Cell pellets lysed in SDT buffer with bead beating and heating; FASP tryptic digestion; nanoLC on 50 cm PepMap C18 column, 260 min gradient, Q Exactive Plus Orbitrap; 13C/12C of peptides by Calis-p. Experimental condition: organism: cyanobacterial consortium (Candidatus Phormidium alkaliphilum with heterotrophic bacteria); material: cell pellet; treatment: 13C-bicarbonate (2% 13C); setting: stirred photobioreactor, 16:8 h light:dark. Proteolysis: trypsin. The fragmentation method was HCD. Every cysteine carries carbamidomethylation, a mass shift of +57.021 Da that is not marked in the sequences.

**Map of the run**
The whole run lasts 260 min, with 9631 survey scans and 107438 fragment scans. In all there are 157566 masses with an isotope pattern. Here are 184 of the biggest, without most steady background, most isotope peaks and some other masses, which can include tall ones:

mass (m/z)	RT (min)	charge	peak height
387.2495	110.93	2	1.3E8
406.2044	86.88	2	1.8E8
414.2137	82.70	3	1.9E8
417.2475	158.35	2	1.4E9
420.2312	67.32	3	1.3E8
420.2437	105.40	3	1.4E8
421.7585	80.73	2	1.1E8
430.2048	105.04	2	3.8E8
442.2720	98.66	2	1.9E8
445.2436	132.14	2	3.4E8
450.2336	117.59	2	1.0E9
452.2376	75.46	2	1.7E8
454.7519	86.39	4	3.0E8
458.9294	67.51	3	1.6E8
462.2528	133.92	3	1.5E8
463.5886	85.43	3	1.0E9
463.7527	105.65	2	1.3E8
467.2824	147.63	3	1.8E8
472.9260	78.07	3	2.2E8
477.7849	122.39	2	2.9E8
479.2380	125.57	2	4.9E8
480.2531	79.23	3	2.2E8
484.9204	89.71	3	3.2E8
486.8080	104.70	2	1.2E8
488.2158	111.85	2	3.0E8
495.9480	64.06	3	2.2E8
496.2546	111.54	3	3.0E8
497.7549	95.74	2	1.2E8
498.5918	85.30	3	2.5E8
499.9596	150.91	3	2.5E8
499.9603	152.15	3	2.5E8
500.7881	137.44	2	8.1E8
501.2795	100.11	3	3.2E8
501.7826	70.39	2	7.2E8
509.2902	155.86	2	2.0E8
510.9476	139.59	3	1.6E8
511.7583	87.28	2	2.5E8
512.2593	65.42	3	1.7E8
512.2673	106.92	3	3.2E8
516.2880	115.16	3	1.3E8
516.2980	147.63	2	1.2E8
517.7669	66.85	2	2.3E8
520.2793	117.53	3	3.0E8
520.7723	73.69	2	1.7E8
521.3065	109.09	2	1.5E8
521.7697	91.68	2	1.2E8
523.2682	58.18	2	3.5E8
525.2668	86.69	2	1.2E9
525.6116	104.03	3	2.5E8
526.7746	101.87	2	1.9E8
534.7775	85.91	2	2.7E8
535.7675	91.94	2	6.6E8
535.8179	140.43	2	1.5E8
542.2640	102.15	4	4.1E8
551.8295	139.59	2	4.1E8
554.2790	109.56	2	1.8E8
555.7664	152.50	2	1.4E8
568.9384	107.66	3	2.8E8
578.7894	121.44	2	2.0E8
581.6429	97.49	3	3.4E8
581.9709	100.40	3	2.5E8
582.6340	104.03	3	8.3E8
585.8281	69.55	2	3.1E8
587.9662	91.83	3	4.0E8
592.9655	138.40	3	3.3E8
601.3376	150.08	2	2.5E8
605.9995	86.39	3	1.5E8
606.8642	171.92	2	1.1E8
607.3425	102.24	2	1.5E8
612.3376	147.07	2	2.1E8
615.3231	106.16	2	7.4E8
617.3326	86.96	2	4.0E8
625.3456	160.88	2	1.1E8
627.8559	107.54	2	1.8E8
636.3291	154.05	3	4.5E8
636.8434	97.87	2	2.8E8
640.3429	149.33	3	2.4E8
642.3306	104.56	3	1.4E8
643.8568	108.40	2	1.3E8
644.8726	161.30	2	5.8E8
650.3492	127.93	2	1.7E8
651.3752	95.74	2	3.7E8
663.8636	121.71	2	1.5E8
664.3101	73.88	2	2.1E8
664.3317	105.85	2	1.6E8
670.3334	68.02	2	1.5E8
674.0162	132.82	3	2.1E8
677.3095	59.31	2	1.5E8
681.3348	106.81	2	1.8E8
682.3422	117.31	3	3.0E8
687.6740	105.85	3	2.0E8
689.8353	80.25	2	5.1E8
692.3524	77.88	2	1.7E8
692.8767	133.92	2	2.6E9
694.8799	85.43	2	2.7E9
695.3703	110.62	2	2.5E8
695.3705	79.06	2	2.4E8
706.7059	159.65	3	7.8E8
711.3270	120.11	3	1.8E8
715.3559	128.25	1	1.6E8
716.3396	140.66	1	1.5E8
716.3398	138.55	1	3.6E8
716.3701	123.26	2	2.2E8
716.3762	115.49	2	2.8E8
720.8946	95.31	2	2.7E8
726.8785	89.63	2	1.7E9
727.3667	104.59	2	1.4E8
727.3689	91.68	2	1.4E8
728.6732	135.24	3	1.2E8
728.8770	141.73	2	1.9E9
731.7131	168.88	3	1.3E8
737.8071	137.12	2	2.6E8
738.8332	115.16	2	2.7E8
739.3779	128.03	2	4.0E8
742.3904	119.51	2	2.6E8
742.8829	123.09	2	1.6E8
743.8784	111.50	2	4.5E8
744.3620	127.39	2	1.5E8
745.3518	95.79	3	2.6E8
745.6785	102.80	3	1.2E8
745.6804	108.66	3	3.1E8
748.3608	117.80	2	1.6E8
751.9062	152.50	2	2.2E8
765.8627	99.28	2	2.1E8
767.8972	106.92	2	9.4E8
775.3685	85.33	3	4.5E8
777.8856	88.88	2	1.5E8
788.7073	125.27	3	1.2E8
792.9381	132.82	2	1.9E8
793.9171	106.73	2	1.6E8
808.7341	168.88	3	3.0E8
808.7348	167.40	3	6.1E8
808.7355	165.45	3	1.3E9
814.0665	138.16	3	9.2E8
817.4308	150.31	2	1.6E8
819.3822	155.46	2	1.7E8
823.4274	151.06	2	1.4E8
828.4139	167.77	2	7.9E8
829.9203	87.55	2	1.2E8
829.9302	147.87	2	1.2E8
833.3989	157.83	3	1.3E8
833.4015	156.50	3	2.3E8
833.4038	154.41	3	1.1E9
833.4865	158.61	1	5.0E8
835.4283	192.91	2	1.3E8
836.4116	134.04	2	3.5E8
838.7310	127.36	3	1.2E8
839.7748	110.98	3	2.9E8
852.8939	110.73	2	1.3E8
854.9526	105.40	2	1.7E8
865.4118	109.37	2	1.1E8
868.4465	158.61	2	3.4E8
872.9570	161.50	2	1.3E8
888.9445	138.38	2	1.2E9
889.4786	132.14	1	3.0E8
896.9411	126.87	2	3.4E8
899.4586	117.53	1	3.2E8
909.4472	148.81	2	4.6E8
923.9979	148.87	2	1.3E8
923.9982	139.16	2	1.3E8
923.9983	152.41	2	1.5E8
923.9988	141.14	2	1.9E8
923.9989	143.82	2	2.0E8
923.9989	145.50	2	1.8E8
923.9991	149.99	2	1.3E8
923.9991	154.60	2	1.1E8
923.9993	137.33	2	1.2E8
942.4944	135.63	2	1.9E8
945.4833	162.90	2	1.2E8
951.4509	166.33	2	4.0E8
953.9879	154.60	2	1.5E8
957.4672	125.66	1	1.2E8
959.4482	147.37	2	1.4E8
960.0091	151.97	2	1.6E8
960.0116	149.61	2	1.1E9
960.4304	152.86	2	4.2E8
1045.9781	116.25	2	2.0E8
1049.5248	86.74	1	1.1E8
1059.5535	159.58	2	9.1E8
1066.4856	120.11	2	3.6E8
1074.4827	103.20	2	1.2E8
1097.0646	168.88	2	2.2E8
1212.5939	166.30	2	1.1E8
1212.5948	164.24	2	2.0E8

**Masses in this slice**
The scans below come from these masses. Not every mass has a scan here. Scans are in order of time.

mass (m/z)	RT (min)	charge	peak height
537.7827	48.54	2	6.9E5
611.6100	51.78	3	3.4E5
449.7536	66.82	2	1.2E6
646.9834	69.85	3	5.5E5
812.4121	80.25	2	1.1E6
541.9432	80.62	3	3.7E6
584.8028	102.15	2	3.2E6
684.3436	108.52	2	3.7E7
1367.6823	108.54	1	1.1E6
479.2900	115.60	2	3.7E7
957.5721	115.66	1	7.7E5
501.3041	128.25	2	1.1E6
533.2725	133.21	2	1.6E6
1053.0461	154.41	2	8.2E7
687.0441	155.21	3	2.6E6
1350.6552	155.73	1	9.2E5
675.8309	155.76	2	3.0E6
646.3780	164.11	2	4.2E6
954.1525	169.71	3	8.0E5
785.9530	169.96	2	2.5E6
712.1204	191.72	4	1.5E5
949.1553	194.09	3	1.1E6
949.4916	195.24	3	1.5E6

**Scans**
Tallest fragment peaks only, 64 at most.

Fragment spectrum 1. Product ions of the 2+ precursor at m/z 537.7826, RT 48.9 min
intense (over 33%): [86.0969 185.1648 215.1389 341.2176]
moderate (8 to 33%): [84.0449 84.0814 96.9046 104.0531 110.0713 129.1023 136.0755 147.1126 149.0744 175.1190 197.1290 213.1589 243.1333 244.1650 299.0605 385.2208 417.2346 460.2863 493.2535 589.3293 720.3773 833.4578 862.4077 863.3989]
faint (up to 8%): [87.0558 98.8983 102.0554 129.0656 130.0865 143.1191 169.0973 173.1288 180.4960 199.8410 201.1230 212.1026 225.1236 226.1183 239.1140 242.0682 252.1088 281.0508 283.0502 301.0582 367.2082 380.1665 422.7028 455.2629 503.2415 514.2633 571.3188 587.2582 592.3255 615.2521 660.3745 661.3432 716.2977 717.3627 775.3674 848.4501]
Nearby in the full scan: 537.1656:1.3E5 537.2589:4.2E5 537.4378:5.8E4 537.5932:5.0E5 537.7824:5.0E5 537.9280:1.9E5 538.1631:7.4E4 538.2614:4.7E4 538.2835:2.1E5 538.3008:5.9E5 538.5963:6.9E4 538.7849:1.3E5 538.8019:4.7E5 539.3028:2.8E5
Ions assigned: 147.1126 (y1 +K), 385.2208 (y3 +HT), 514.2633 (y4 +E), 661.3432 (y5 +F), 775.3674 (y6 +N), 862.4077 (y7 +S), 213.1589 (b2 +VL), 129.1023 (y1-18), 130.0865 (y1-17), 367.2082 (y3-18), 422.7028 (y7-18(2+)), 185.1648 (a2), 84.0449 (E-18 immonium), 84.0814 (K-17 immonium), 86.0969 (L/I immonium), 87.0558 (N immonium), 102.0554 (E immonium), 110.0713 (H immonium)
Match: VLSNFEHTK 0.99
Probably co-isolated: EILGAHNPPK [z=2] - 243.1333 (b2), 244.1650 (y2), 341.2176 (y3), 455.2629 (y4), 592.3255 (y5), 720.3773 (y7)

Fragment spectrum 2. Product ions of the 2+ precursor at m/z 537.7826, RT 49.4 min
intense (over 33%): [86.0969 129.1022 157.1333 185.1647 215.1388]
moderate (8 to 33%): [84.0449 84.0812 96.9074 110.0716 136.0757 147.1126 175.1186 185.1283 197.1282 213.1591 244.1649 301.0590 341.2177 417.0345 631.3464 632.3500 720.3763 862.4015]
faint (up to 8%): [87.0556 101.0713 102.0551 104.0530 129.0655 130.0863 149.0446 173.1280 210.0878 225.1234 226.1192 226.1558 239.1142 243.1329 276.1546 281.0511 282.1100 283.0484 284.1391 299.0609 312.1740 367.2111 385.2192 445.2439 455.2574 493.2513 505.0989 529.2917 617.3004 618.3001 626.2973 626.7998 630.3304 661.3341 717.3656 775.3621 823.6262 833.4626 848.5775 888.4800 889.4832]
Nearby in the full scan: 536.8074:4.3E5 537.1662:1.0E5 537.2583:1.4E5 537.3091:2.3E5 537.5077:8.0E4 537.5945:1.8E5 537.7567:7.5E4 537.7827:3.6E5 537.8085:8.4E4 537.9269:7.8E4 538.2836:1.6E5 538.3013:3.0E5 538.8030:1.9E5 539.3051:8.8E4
The same precursor as scan 1. Recurring here: scan 1's b2, y1, y3, y5, y6 and y7.
Ions assigned: 147.1126 (y1 +K), 385.2192 (y3 +HT), 661.3341 (y5 +FE), 775.3621 (y6 +N), 862.4015 (y7 +S), 213.1591 (b2 +VL), 129.1022 (y1-18), 130.0863 (y1-17), 367.2111 (y3-18), 185.1647 (a2), 84.0449 (E-18 immonium), 84.0812 (K-17 immonium), 86.0969 (L/I immonium), 87.0556 (N immonium), 102.0551 (E immonium), 110.0716 (H immonium)
Match: VLSNFEHTK 0.95
Probably co-isolated: EILGAHNPPK [z=2] - 243.1329 (b2), 244.1649 (y2), 341.2177 (y3), 455.2574 (y4), 720.3763 (y7), 833.4626 (y8)

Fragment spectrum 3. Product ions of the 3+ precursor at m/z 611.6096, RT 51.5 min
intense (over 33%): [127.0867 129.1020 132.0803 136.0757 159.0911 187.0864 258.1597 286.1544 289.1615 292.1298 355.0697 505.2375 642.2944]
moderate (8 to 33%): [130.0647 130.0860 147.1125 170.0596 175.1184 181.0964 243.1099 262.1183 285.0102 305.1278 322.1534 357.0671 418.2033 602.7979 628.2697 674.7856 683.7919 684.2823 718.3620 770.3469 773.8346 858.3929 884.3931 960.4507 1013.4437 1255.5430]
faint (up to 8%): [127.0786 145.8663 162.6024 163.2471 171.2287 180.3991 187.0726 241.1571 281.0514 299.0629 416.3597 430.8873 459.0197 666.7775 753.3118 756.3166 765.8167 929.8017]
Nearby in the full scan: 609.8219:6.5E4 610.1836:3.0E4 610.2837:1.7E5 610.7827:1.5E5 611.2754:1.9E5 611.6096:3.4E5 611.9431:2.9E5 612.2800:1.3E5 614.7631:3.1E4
Ions assigned: none
Match: no confident match

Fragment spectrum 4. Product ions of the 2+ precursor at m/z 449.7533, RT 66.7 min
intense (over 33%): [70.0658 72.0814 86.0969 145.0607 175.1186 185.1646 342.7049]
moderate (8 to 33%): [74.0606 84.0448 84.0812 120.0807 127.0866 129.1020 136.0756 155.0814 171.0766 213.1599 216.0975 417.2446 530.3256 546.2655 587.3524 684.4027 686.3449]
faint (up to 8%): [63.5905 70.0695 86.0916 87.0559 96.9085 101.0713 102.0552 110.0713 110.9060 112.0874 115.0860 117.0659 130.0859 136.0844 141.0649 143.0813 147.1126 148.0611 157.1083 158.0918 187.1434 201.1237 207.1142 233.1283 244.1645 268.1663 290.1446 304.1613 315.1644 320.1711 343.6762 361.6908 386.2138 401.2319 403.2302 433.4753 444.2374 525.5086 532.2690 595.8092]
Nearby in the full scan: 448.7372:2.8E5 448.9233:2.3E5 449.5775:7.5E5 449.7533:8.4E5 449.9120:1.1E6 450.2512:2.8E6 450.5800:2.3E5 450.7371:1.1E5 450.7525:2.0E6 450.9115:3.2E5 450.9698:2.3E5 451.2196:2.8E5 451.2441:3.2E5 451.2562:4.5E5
Ions assigned: 175.1186 (y1 +R), 304.1613 (y2 +E), 403.2302 (y3 +V), 532.2690 (y4 +E), 315.1644 (y5(2+) +P), 686.3449 (y6 +G), 343.6762 (y6(2+)), 213.1599 (b2 +LV), 157.1083 (y1-18), 158.0918 (y1-17), 185.1646 (a2), 127.0866 (internal GP-28), 155.0814 (internal GP), 70.0658 (P immonium), 72.0814 (V immonium), 84.0448 (E-18 immonium), 86.0969 (L/I immonium), 102.0552 (E immonium), 112.0874 (R-17 immonium)
Match: LVGPEVER 0.99

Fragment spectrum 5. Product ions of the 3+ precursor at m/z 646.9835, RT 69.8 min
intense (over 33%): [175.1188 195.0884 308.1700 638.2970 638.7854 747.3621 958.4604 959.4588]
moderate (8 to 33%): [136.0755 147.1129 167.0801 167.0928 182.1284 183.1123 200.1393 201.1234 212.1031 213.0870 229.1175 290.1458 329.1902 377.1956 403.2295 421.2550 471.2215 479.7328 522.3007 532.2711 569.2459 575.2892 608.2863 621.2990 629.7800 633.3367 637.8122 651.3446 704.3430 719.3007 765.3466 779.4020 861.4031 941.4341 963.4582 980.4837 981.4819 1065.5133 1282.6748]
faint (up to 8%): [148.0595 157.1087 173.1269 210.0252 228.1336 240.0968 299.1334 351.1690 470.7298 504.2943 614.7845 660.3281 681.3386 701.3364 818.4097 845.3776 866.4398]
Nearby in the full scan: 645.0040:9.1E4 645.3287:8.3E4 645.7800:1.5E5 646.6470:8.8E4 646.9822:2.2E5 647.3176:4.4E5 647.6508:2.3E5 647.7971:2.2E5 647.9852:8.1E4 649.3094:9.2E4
Ions assigned: 175.1188 (y1 +R), 290.1458 (y2 +D), 403.2295 (y3 +L), 532.2711 (y4 +E), 660.3281 (y5 +Q), 747.3621 (y6 +S), 861.4031 (y7 +N), 958.4604 (y8 +P), 479.7328 (y8(2+)), 195.0884 (b2 +GH), 308.1700 (b3 +L), 421.2550 (b4 +L), 522.3007 (b5 +T), 651.3446 (b6 +E), 779.4020 (b7 +Q), 866.4398 (b8 +S), 980.4837 (b9 +N), 157.1087 (y1-18), 941.4341 (y8-17), 470.7298 (y8-18(2+)), 471.2215 (y8-17(2+)), 504.2943 (b5-18), 633.3367 (b6-18), 963.4582 (b9-17), 167.0928 (a2), 201.1234 (internal LD-28), 212.1031 (internal NP), 229.1175 (internal LD), 299.1334 (internal SNP), 959.4588 (y8 M+1), 981.4819 (b9 M+1)
Match: GHLLTEQSNPNSQELDR picked at isotope +1 0.99

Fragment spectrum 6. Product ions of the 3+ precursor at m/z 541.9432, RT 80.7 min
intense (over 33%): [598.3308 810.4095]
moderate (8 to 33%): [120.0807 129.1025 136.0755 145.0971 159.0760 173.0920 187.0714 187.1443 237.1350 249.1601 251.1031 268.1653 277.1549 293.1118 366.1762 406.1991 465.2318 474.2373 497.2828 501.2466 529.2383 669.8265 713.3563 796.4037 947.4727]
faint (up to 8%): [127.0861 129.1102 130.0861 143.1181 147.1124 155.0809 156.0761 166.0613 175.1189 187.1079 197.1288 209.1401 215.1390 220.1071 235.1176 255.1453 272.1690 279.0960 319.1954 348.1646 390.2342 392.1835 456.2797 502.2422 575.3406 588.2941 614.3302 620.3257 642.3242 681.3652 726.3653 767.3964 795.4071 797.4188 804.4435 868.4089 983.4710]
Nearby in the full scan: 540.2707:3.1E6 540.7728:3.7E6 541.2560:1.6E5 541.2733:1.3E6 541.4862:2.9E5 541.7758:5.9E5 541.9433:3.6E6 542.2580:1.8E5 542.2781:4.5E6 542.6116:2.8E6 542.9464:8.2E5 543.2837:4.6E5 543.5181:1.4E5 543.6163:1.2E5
Ions assigned: 175.1189 (y1 +R), 272.1690 (y2 +P), 497.2828 (y4 +PQ), 598.3308 (y5 +T), 713.3563 (y6 +D), 810.4095 (y7 +P), 947.4727 (y8 +H), 474.2373 (y8(2+)), 588.2941 (y10(2+) +EV), 669.8265 (y11(2+) +Y), 726.3653 (y12(2+) +I), 173.0920 (b2 +AT), 255.1453 (y2-17), 465.2318 (y8-18(2+)), 155.0809 (b2-18), 268.1653 (b3-18), 796.4037 (b7-18), 145.0971 (a2), 187.1443 (internal TI-28), 197.1288 (internal TI-18), 209.1401 (internal VH-28), 215.1390 (internal TI), 235.1176 (internal HP), 237.1350 (internal VH), 249.1601 (internal IY-28), 277.1549 (internal IY), 293.1118 (internal YE), 348.1646 (internal EVH-18), 366.1762 (internal EVH), 392.1835 (internal YEV), 406.1991 (internal IYE), 529.2383 (internal YEVH), 136.0755 (Y immonium)
Match: ATIYEVHPDTPQPR 0.99

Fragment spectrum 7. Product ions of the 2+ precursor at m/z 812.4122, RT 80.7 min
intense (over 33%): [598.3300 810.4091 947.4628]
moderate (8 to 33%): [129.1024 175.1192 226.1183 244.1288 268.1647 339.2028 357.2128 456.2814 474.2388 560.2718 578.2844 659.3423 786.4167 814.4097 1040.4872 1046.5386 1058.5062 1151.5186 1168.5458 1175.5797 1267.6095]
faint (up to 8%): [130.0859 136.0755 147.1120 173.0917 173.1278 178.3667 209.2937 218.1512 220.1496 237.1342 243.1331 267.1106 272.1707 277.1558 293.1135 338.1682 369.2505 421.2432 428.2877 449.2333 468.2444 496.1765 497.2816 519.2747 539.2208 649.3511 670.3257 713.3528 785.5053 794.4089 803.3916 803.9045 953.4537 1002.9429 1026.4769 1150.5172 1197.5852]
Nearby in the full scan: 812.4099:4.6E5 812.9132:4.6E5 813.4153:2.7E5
The same neutral mass as scan 6, at another charge and at about the same time. Recurring here: scan 6's y1, y2, y4, y5, y6, y7, y8 and y8(2+).
Ions assigned: 175.1192 (y1 +R), 272.1707 (y2 +P), 497.2816 (y4 +PQ), 598.3300 (y5 +T), 713.3528 (y6 +D), 810.4091 (y7 +P), 947.4628 (y8 +H), 474.2388 (y8(2+)), 1046.5386 (y9 +V), 1175.5797 (y10 +E), 173.0917 (b2 +AT), 449.2333 (b4 +IY), 578.2844 (b5 +E), 814.4097 (b7 +VH), 1026.4769 (b9 +PD), 268.1647 (b3-18), 560.2718 (b5-18), 659.3423 (b6-18), 421.2432 (a4), 786.4167 (a7), 803.3916 (precursor-18(2+)), 803.9045 (precursor-17(2+)), 226.1183 (internal PQ), 237.1342 (internal VH), 277.1558 (internal IY), 293.1135 (internal YE), 136.0755 (Y immonium)
Match: ATIYEVHPDTPQPR 0.99

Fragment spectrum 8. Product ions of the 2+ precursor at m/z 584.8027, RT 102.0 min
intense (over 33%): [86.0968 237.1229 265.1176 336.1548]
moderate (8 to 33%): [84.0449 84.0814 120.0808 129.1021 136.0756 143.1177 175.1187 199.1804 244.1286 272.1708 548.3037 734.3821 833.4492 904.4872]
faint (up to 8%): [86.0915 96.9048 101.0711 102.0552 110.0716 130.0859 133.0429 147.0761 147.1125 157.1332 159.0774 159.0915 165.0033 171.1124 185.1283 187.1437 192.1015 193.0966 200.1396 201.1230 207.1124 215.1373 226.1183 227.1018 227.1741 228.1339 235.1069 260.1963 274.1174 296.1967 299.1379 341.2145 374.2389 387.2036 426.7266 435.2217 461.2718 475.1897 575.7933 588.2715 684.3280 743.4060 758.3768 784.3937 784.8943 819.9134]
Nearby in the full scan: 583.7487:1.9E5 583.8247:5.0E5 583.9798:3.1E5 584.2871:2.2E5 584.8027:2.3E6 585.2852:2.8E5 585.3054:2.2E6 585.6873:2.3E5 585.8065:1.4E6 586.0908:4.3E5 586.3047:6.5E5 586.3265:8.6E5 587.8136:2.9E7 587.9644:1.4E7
Ions assigned: 147.1125 (y1 +K), 260.1963 (y2 +I), 374.2389 (y3 +N), 461.2718 (y4 +S), 548.3037 (y5 +S), 734.3821 (y6 +W), 833.4492 (y7 +V), 904.4872 (y8 +A), 265.1176 (b2 +TY), 336.1548 (b3 +A), 435.2217 (b4 +V), 129.1021 (y1-18), 130.0859 (y1-17), 237.1229 (a2), 575.7933 (precursor-18(2+)), 143.1177 (internal AV-28), 171.1124 (internal AV), 200.1396 (internal NI-28), 207.1124 (internal YA-28), 228.1339 (internal NI), 235.1069 (internal YA), 274.1174 (internal WS), 475.1897 (internal WSSN), 84.0814 (K-17 immonium), 86.0968 (L/I immonium), 136.0756 (Y immonium), 159.0915 (W immonium)
Match: TYAVWSSNIK 0.99

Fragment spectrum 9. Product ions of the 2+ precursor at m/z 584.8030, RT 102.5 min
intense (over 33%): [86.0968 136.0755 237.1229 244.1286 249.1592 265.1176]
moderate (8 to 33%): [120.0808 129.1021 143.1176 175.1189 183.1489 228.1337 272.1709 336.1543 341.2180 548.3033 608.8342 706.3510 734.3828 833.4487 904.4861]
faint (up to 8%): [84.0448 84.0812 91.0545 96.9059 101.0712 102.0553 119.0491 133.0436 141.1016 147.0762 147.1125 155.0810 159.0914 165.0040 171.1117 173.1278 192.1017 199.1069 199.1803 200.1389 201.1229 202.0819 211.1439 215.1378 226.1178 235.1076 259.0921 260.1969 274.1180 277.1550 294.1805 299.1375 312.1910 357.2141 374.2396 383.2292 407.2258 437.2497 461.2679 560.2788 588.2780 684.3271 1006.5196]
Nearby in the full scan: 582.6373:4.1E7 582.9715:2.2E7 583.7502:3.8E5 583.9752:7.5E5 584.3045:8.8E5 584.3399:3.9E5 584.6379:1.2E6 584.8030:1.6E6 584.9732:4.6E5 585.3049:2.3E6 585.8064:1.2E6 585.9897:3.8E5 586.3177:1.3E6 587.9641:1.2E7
The same precursor as scan 8. The peaks in common include scan 8's y1, y2, y3, y4, y5, y6, y7 and y8.
Ions assigned: 147.1125 (y1 +K), 260.1969 (y2 +I), 374.2396 (y3 +N), 461.2679 (y4 +S), 548.3033 (y5 +S), 734.3828 (y6 +W), 833.4487 (y7 +V), 904.4861 (y8 +A), 265.1176 (b2 +TY), 336.1543 (b3 +A), 129.1021 (y1-18), 357.2141 (y3-17), 237.1229 (a2), 143.1176 (internal AV-28), 171.1117 (internal AV), 200.1389 (internal NI-28), 202.0819 (internal SN), 228.1337 (internal NI), 235.1076 (internal YA), 274.1180 (internal WS), 84.0812 (K-17 immonium), 86.0968 (L/I immonium), 136.0755 (Y immonium), 159.0914 (W immonium)
Match: TYAVWSSNIK 0.99

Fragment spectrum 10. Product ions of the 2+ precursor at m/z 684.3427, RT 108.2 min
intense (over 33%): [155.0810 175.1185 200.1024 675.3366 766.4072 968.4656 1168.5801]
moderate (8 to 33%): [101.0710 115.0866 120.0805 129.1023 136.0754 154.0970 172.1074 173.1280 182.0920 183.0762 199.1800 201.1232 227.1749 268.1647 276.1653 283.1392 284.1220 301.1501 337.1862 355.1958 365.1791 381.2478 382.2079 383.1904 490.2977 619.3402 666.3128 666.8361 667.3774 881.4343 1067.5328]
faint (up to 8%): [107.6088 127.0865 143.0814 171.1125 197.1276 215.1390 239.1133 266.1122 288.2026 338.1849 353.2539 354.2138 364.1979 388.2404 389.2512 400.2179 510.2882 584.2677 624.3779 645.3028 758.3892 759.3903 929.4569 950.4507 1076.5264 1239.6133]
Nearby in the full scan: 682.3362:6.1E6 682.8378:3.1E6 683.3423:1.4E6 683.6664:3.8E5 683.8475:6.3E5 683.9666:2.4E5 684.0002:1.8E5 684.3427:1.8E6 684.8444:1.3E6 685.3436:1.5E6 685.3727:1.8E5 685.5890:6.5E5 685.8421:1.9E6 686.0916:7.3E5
Ions assigned: 175.1185 (y1 +R), 276.1653 (y2 +T), 389.2512 (y3 +I), 490.2977 (y4 +T), 619.3402 (y5 +E), 766.4072 (y6 +F), 881.4343 (y7 +D), 968.4656 (y8 +S), 1067.5328 (y9 +V), 1168.5801 (y10 +T), 1239.6133 (y11 +A), 200.1024 (b2 +QA), 301.1501 (b3 +T), 400.2179 (b4 +V), 950.4507 (y8-18), 182.0920 (b2-18), 183.0762 (b2-17), 283.1392 (b3-18), 284.1220 (b3-17), 382.2079 (b4-18), 383.1904 (b4-17), 584.2677 (b6-18), 101.0710 (a1), 172.1074 (a2), 675.3366 (precursor-18(2+)), 173.1280 (internal TV-28), 197.1276 (internal TI-18), 201.1232 (internal TV), 215.1390 (internal TI), 120.0805 (F immonium)
Match: QATVSDFETITR 0.99

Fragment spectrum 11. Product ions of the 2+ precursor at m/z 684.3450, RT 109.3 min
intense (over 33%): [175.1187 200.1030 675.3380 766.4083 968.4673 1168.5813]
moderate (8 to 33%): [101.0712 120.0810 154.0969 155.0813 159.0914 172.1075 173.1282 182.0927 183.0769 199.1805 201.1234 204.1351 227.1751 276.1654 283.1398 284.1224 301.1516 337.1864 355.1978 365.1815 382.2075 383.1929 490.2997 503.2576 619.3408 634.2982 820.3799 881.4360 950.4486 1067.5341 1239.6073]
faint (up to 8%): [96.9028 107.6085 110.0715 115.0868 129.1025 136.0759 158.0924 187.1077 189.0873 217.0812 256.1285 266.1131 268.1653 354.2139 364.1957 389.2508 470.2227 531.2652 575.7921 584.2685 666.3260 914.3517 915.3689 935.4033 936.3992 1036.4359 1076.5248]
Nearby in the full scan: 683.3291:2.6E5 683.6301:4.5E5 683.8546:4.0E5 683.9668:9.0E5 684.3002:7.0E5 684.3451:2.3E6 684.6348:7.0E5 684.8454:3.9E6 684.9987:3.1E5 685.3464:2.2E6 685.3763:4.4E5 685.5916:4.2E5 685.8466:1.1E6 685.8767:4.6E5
The same precursor as scan 10. The peaks in common include that scan's y3, y4, y5, y6, y7, y8, y9 and y10.
Ions assigned: 175.1187 (y1 +R), 276.1654 (y2 +T), 389.2508 (y3 +I), 490.2997 (y4 +T), 619.3408 (y5 +E), 766.4083 (y6 +F), 881.4360 (y7 +D), 968.4673 (y8 +S), 1067.5341 (y9 +V), 1168.5813 (y10 +T), 200.1030 (b2 +QA), 301.1516 (b3 +T), 158.0924 (y1-17), 950.4486 (y8-18), 575.7921 (y10-18(2+)), 182.0927 (b2-18), 183.0769 (b2-17), 283.1398 (b3-18), 284.1224 (b3-17), 382.2075 (b4-18), 383.1929 (b4-17), 470.2227 (b5-17), 584.2685 (b6-18), 101.0712 (a1), 172.1075 (a2), 675.3380 (precursor-18(2+)), 173.1282 (internal TV-28), 187.1077 (internal VS), 201.1234 (internal TV), 120.0810 (F immonium)
Match: QATVSDFETITR 0.99

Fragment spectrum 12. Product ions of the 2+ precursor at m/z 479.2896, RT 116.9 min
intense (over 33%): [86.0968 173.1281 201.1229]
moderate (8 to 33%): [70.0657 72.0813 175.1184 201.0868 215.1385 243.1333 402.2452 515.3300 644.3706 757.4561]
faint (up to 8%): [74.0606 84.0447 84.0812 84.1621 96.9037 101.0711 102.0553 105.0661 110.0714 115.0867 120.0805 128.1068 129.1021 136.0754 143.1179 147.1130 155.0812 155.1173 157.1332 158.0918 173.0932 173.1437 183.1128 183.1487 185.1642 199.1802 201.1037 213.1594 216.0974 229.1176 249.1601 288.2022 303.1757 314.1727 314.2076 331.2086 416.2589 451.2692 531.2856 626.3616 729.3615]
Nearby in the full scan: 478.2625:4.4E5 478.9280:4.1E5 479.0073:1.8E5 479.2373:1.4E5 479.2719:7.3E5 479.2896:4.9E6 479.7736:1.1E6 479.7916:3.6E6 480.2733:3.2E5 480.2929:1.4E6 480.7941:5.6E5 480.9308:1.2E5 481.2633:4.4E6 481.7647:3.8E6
Ions assigned: 175.1184 (y1 +R), 331.2086 (y3 +GV), 402.2452 (y4 +A), 515.3300 (y5 +L), 644.3706 (y6 +E), 757.4561 (y7 +L), 201.1229 (b2 +TV), 314.2076 (b3 +L), 158.0918 (y1-17), 626.3616 (y6-18), 314.1727 (y6-17(2+)), 183.1128 (b2-18), 74.0606 (a1), 173.1281 (a2), 185.1642 (internal VL-28), 213.1594 (internal VL), 215.1385 (internal LE-28), 243.1333 (internal LE), 72.0813 (V immonium), 84.0447 (E-18 immonium), 86.0968 (L/I immonium), 102.0553 (E immonium)
Match: TVLELAGVR 0.99

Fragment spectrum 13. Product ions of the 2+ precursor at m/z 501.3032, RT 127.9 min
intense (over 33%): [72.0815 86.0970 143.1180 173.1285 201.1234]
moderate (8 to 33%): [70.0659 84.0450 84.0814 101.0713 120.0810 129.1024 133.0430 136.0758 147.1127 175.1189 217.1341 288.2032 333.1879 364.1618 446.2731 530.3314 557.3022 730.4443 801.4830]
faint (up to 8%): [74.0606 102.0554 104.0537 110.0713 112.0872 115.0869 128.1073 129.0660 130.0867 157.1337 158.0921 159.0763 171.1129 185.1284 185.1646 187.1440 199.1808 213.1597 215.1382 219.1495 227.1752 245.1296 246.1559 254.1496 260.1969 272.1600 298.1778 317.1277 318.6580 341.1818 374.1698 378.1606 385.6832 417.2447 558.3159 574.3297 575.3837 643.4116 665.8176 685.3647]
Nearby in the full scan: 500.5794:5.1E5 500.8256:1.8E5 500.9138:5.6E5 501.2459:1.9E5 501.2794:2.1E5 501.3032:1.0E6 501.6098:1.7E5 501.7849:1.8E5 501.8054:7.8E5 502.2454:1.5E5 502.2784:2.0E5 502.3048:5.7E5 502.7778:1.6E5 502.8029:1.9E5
Ions assigned: 175.1189 (y1 +R), 288.2032 (y2 +I), 417.2447 (y3 +E), 530.3314 (y4 +L), 643.4116 (y5 +I), 730.4443 (y6 +S), 801.4830 (y7 +A), 201.1234 (b2 +TV), 272.1600 (b3 +A), 158.0921 (y1-17), 254.1496 (b3-18), 341.1818 (b4-18), 74.0606 (a1), 173.1285 (a2), 143.1180 (internal VA-28), 159.0763 (internal AS), 171.1129 (internal VA), 199.1808 (internal IL-28), 227.1752 (internal IL), 72.0815 (V immonium), 84.0450 (E-18 immonium), 86.0970 (L/I immonium), 102.0554 (E immonium), 112.0872 (R-17 immonium)
Match: TVASILEIR 0.99

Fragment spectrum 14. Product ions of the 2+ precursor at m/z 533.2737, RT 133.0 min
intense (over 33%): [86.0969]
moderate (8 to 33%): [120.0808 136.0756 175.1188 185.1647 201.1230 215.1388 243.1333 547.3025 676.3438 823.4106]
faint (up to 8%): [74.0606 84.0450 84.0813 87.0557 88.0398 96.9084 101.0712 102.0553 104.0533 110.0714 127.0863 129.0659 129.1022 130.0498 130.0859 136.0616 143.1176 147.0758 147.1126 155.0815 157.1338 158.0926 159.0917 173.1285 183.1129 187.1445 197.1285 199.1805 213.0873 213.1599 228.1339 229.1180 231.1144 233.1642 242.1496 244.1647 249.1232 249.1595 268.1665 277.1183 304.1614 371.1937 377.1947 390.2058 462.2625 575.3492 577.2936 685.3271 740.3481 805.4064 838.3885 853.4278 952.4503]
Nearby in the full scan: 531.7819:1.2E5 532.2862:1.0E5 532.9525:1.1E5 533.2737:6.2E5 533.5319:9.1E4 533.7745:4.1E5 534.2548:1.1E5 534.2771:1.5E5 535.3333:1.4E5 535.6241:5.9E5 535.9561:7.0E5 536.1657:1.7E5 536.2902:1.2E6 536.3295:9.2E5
Ions assigned: 175.1188 (y1 +R), 377.1947 (y3 +AM), 547.3025 (y5 +GL), 676.3438 (y6 +E), 823.4106 (y7 +F), 952.4503 (y8 +E), 243.1333 (b2 +IE), 390.2058 (b3 +F), 158.0926 (y1-17), 805.4064 (y7-18), 215.1388 (a2), 242.1496 (internal GLA), 249.1232 (internal EF-28), 277.1183 (internal EF), 371.1937 (internal EGLA), 84.0450 (E-18 immonium), 86.0969 (L/I immonium), 102.0553 (E immonium), 104.0533 (M immonium), 120.0808 (F immonium)
Match: IEFEGLAMR 0.99

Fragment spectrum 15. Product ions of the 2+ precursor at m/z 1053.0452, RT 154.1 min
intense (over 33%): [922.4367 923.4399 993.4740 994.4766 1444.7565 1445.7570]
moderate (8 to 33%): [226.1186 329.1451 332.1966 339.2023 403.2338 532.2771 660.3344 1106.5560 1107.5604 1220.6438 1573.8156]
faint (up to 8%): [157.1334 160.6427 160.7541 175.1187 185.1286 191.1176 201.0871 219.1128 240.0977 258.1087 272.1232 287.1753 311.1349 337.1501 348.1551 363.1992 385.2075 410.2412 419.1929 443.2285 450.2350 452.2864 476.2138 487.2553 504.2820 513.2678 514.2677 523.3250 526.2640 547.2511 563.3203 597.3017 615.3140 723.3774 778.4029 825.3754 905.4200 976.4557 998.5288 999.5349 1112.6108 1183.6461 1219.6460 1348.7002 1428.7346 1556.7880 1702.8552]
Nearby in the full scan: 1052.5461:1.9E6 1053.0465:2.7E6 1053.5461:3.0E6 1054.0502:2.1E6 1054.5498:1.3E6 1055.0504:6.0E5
Ions assigned: none
Match: no peptide assigned

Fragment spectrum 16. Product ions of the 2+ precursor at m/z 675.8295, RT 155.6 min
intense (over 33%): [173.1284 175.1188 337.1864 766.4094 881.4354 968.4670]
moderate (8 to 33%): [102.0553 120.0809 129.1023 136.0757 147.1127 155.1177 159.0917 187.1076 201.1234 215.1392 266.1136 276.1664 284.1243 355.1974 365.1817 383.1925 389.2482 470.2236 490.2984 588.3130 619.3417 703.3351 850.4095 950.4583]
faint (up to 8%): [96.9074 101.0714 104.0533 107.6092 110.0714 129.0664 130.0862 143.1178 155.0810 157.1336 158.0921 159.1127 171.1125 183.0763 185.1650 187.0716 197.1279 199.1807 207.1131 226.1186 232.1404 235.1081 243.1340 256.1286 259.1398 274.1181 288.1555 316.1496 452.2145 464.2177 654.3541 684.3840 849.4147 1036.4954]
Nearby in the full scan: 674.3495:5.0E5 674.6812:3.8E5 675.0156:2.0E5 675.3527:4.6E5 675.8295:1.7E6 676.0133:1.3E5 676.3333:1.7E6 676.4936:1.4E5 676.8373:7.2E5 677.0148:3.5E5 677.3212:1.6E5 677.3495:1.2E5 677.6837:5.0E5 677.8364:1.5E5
Compared with scan 10, this peptide measures about 17.03 Da lighter. Shared peaks include scan 10's y1, y2, y3, y4, y5, y6, y7 and y8. Moved by the same mass: scan 10's b2 to 183.0763, b3 to 284.1243, b4 to 383.1925.
Ions assigned: 175.1188 (y1 +R), 276.1664 (y2 +T), 389.2482 (y3 +I), 490.2984 (y4 +T), 619.3417 (y5 +E), 766.4094 (y6 +F), 881.4354 (y7 +D), 968.4670 (y8 +S), 183.0763 (b2 +[-17.0265]-QA), 284.1243 (b3 +T), 383.1925 (b4 +V), 470.2236 (b5 +S), 158.0921 (y1-17), 259.1398 (y2-17), 950.4583 (y8-18), 266.1136 (b3-18), 365.1817 (b4-18), 452.2145 (b5-18), 155.0810 (a2), 256.1286 (a3), 355.1974 (a4), 159.1127 (internal VS-28), 173.1284 (internal TV-28), 187.1076 (internal VS), 197.1279 (internal TI-18), 201.1234 (internal TV), 215.1392 (internal TI), 288.1555 (internal TVS), 101.0714 (Q immonium), 102.0553 (E immonium), 120.0809 (F immonium)
Match: [-17.0265]-QATVSDFETITR 0.99

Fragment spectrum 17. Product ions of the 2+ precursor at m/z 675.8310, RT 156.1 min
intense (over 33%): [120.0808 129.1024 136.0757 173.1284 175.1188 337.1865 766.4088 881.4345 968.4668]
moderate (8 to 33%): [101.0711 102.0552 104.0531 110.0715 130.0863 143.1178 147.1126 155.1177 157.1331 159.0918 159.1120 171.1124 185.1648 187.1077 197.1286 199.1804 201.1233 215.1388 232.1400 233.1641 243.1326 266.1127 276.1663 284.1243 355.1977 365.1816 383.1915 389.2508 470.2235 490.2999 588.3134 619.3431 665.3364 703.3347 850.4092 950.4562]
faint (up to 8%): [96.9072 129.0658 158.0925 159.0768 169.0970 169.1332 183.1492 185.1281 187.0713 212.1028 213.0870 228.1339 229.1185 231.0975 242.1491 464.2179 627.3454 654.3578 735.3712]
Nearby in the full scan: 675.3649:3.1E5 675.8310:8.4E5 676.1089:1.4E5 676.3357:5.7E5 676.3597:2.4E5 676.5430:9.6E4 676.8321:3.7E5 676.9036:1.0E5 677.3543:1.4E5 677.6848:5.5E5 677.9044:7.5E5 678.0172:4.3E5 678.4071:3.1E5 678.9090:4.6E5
Same precursor as scan 16. Recurring here: scan 16's y1, y2, y3, y4, y5, y6, y7 and y8.
Ions assigned: 175.1188 (y1 +R), 276.1663 (y2 +T), 389.2508 (y3 +I), 490.2999 (y4 +T), 619.3431 (y5 +E), 766.4088 (y6 +F), 881.4345 (y7 +D), 968.4668 (y8 +S), 284.1243 (b3 +[-17.0265]-QAT), 383.1915 (b4 +V), 470.2235 (b5 +S), 158.0925 (y1-17), 950.4562 (y8-18), 266.1127 (b3-18), 365.1816 (b4-18), 355.1977 (a4), 159.1120 (internal VS-28), 169.0970 (internal VS-18), 173.1284 (internal TV-28), 187.1077 (internal VS), 197.1286 (internal TI-18), 201.1233 (internal TV), 213.0870 (internal ET-18), 215.1388 (internal TI), 231.0975 (internal ET), 101.0711 (Q immonium), 102.0552 (E immonium), 120.0808 (F immonium)
Match: [-17.0265]-QATVSDFETITR 0.99

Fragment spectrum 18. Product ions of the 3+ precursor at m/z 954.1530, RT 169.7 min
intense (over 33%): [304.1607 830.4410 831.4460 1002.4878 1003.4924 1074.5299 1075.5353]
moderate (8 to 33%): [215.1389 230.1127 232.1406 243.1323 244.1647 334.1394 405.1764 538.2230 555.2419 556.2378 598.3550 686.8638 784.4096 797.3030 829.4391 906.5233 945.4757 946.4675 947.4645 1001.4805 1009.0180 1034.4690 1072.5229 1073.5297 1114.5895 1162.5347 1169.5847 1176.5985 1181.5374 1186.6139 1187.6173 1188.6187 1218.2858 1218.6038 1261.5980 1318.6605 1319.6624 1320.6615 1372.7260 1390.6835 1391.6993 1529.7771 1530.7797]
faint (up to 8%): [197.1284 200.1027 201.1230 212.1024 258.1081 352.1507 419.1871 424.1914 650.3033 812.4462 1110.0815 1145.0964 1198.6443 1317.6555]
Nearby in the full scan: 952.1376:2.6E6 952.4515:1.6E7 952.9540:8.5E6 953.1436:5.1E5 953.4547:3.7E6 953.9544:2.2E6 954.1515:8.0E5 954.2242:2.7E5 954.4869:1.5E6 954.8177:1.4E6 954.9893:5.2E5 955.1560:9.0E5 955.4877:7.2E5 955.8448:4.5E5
Ions assigned: 244.1647 (y2 +PK), 598.3550 (y5 +KPE), 812.4462 (y7 +VD), 1198.6443 (y10 +CII), 1529.7771 (y13 +TTE), 1009.0180 (y18(2+)), 556.2378 (b6-17), 1530.7797 (y13 M+1)
Match: SATQNAASIAGM[+15.9949]VLTTECIIVDKPEPK 0.60; else other 0.40

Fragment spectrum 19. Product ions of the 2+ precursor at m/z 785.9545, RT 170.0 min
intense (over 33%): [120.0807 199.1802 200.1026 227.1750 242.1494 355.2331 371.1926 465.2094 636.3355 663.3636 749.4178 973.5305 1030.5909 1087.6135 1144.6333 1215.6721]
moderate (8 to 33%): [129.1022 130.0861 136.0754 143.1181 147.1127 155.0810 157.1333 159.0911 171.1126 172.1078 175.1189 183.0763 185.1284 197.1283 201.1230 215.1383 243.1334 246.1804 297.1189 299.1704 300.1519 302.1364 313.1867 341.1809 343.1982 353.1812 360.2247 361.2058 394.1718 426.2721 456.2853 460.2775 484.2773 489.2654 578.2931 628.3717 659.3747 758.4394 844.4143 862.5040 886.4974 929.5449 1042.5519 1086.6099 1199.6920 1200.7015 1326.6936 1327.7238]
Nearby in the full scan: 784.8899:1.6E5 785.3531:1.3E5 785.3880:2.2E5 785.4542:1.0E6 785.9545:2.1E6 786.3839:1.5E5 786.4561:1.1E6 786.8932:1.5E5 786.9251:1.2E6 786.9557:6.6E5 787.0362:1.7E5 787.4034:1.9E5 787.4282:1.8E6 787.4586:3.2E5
Ions assigned: 147.1127 (y1 +K), 246.1804 (y2 +V), 360.2247 (y3 +N), 489.2654 (y4 +E), 636.3355 (y5 +F), 749.4178 (y6 +L), 862.5040 (y7 +L), 1030.5909 (y9 +PA), 1087.6135 (y10 +G), 1144.6333 (y11 +G), 1215.6721 (y12 +A), 227.1750 (b2 +LL), 355.2331 (b3 +Q), 426.2721 (b4 +A), 129.1022 (y1-18), 130.0861 (y1-17), 343.1982 (y3-17), 1326.6936 (y13-17), 663.3636 (y13-18(2+)), 199.1802 (a2), 155.0810 (internal GP), 157.1333 (internal AL-28), 172.1078 (internal QA-28), 185.1284 (internal AL), 200.1026 (internal QA), 242.1494 (internal LQ), 313.1867 (internal LQA), 120.0807 (F immonium)
Match: LLQAGGPALLFENVK picked at isotope +1 0.99

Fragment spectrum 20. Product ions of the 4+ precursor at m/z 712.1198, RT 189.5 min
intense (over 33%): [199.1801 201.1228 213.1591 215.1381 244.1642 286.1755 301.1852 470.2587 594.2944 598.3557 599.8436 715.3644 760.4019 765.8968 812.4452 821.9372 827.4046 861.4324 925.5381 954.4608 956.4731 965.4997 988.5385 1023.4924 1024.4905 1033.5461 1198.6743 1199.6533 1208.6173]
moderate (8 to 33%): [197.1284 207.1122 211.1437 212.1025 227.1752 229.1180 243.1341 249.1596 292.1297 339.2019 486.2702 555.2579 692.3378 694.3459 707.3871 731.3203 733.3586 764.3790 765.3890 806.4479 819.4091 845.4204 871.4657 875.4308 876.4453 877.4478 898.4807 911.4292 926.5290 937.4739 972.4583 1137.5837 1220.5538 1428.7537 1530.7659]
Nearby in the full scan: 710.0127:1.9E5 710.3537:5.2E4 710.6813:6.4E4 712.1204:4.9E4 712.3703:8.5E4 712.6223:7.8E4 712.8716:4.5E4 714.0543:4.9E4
Ions assigned: 244.1642 (y2 +PK), 470.2587 (y4 +PE), 598.3557 (y5 +K), 812.4452 (y7 +VD), 925.5381 (y8 +I), 1428.7537 (y12), 765.3890 (y13(2+) +T), 821.9372 (y14(2+) +L), 871.4657 (y15(2+) +V), 965.4997 (y17(2+) +GM), 731.3203 (b8), 972.4583 (b11 +IAG), 555.2579 (b6-18), 827.4046 (b9-17), 954.4608 (b11-18), 486.2702 (internal CIIV), 765.8968 (y13(2+) M+1)
Match: SATQNAASIAGMVLTTECIIVDKPEPK picked at isotope +1 0.90

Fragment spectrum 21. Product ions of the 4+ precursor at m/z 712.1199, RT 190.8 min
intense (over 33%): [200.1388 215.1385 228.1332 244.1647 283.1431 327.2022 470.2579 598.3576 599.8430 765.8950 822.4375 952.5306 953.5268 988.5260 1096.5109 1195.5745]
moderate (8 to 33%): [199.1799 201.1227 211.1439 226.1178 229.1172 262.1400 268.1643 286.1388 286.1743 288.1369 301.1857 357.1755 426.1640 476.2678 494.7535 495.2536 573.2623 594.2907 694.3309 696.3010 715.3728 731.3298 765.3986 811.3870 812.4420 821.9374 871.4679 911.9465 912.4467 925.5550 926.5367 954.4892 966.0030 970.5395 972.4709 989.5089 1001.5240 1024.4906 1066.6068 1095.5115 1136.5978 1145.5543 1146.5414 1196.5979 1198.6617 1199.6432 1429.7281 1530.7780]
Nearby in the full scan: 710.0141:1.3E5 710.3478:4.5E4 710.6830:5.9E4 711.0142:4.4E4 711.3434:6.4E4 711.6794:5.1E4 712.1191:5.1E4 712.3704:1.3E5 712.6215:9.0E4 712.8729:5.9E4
Ions assigned: 244.1647 (y2 +PK), 470.2579 (y4 +PE), 598.3576 (y5 +K), 812.4420 (y7 +VD), 1198.6617 (y10 +CII), 765.3986 (y13(2+) +TTE), 821.9374 (y14(2+) +L), 871.4679 (y15(2+) +V), 1136.5978 (y21(2+)), 573.2623 (b6), 731.3298 (b8 +AS), 972.4709 (b11 +IAG), 765.8950 (y13(2+) M+1), 822.4375 (y14(2+) M+1)
Match: SATQNAASIAGMVLTTECIIVDKPEPK picked at isotope +1 0.90

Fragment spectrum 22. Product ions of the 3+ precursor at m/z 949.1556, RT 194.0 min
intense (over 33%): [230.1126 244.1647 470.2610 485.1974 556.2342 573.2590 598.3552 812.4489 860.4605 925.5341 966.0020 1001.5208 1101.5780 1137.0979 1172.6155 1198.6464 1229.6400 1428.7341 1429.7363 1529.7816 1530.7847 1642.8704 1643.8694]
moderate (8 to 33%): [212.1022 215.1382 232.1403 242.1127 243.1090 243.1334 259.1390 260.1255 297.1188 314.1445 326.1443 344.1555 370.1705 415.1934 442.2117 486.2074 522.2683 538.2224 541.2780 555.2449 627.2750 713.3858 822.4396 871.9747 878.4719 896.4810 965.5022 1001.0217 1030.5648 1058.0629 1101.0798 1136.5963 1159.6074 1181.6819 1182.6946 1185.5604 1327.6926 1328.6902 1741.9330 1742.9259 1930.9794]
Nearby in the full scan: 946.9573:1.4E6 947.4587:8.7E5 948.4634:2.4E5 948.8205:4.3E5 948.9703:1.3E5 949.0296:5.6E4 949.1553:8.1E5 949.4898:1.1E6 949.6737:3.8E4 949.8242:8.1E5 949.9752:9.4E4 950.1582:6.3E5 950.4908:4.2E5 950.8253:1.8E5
Ions assigned: 244.1647 (y2 +PK), 470.2610 (y4 +PE), 598.3552 (y5 +K), 713.3858 (y6 +D), 812.4489 (y7 +V), 925.5341 (y8 +I), 1198.6464 (y10 +CI), 1327.6926 (y11 +E), 1428.7341 (y12 +T), 1529.7816 (y13 +T), 1642.8704 (y14 +L), 1741.9330 (y15 +V), 965.5022 (y17(2+) +GM), 1001.0217 (y18(2+) +A), 1101.0798 (y20(2+) +SI), 1136.5963 (y21(2+) +A), 260.1255 (b3 +SAT), 573.2590 (b6 +QNA), 242.1127 (b3-18), 370.1705 (b4-18), 485.1974 (b5-17), 556.2342 (b6-17), 627.2750 (b7-17), 1185.5604 (b13-17), 212.1022 (internal TQ-18), 215.1382 (internal LT), 230.1126 (internal TQ), 243.1090 (internal QN), 314.1445 (internal QNA), 326.1443 (internal TQN-18), 344.1555 (internal TQN), 415.1934 (internal ATQN), 966.0020 (y17(2+) M+1), 1001.5208 (y18(2+) M+1), 1101.5780 (y20(2+) M+1), 1137.0979 (y21(2+) M+1), 1328.6902 (y11 M+1), 1429.7363 (y12 M+1), 1530.7847 (y13 M+1), 1643.8694 (y14 M+1), 1742.9259 (y15 M+1)
Match: SATQNAASIAGMVLTTECIIVDKPEPK picked at isotope +1 0.99

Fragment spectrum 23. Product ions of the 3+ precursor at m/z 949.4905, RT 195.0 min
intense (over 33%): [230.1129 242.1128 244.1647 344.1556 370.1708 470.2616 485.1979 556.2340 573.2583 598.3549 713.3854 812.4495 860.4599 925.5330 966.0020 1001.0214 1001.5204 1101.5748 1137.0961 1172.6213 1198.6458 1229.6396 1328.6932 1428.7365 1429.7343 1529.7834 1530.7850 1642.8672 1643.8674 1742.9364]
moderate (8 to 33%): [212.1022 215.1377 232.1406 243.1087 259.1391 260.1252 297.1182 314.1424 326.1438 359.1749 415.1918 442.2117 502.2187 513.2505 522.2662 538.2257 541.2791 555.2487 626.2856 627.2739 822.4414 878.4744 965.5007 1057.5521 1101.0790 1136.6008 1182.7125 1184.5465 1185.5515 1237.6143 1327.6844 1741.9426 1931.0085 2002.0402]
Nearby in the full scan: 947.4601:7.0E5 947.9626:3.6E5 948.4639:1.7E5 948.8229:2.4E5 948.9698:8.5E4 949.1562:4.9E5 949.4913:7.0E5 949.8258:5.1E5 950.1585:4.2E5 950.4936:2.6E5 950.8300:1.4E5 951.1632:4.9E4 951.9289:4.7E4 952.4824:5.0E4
Ions assigned: 244.1647 (y2 +PK), 470.2616 (y4 +PE), 598.3549 (y5 +K), 713.3854 (y6 +D), 812.4495 (y7 +V), 925.5330 (y8 +I), 1198.6458 (y10 +CI), 1327.6844 (y11 +E), 1428.7365 (y12 +T), 1529.7834 (y13 +T), 1642.8672 (y14 +L), 1741.9426 (y15 +V), 965.5007 (y17(2+) +GM), 1001.0214 (y18(2+) +A), 1101.0790 (y20(2+) +SI), 1136.6008 (y21(2+) +A), 260.1252 (b3 +SAT), 573.2583 (b6 +QNA), 242.1128 (b3-18), 370.1708 (b4-18), 485.1979 (b5-17), 555.2487 (b6-18), 556.2340 (b6-17), 626.2856 (b7-18), 627.2739 (b7-17), 1185.5515 (b13-17), 212.1022 (internal TQ-18), 215.1377 (internal LT), 230.1129 (internal TQ), 243.1087 (internal QN), 314.1424 (internal QNA), 326.1438 (internal TQN-18), 344.1556 (internal TQN), 359.1749 (internal AGMV), 415.1918 (internal ATQN), 966.0020 (y17(2+) M+1), 1001.5204 (y18(2+) M+1), 1101.5748 (y20(2+) M+1), 1137.0961 (y21(2+) M+1), 1328.6932 (y11 M+1), 1429.7343 (y12 M+1), 1530.7850 (y13 M+1), 1643.8674 (y14 M+1), 1742.9364 (y15 M+1)
Match: SATQNAASIAGMVLTTECIIVDKPEPK picked at isotope +2 0.99

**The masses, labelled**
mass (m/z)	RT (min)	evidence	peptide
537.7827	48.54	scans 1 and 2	VLSNFEHTK
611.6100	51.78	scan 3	unlabelled
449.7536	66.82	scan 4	LVGPEVER
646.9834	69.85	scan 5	GHLLTEQSNPNSQELDR picked at isotope +1
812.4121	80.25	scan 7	ATIYEVHPDTPQPR
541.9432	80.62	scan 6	ATIYEVHPDTPQPR
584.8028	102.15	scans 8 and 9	TYAVWSSNIK
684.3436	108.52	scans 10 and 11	QATVSDFETITR
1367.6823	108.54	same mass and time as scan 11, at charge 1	QATVSDFETITR
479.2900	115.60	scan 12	TVLELAGVR
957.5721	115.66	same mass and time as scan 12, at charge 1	TVLELAGVR
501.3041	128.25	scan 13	TVASILEIR
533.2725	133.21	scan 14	IEFEGLAMR
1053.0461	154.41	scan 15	unlabelled
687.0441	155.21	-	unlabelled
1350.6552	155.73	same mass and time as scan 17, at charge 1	[-17.0265]-QATVSDFETITR
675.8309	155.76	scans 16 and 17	[-17.0265]-QATVSDFETITR
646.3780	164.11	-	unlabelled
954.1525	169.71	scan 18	SATQNAASIAGM[+15.9949]VLTTECIIVDKPEPK (uncertain)
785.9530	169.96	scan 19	LLQAGGPALLFENVK picked at isotope +1
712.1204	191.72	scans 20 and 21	SATQNAASIAGMVLTTECIIVDKPEPK picked at isotope +1
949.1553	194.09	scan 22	SATQNAASIAGMVLTTECIIVDKPEPK picked at isotope +1
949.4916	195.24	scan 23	SATQNAASIAGMVLTTECIIVDKPEPK picked at isotope +2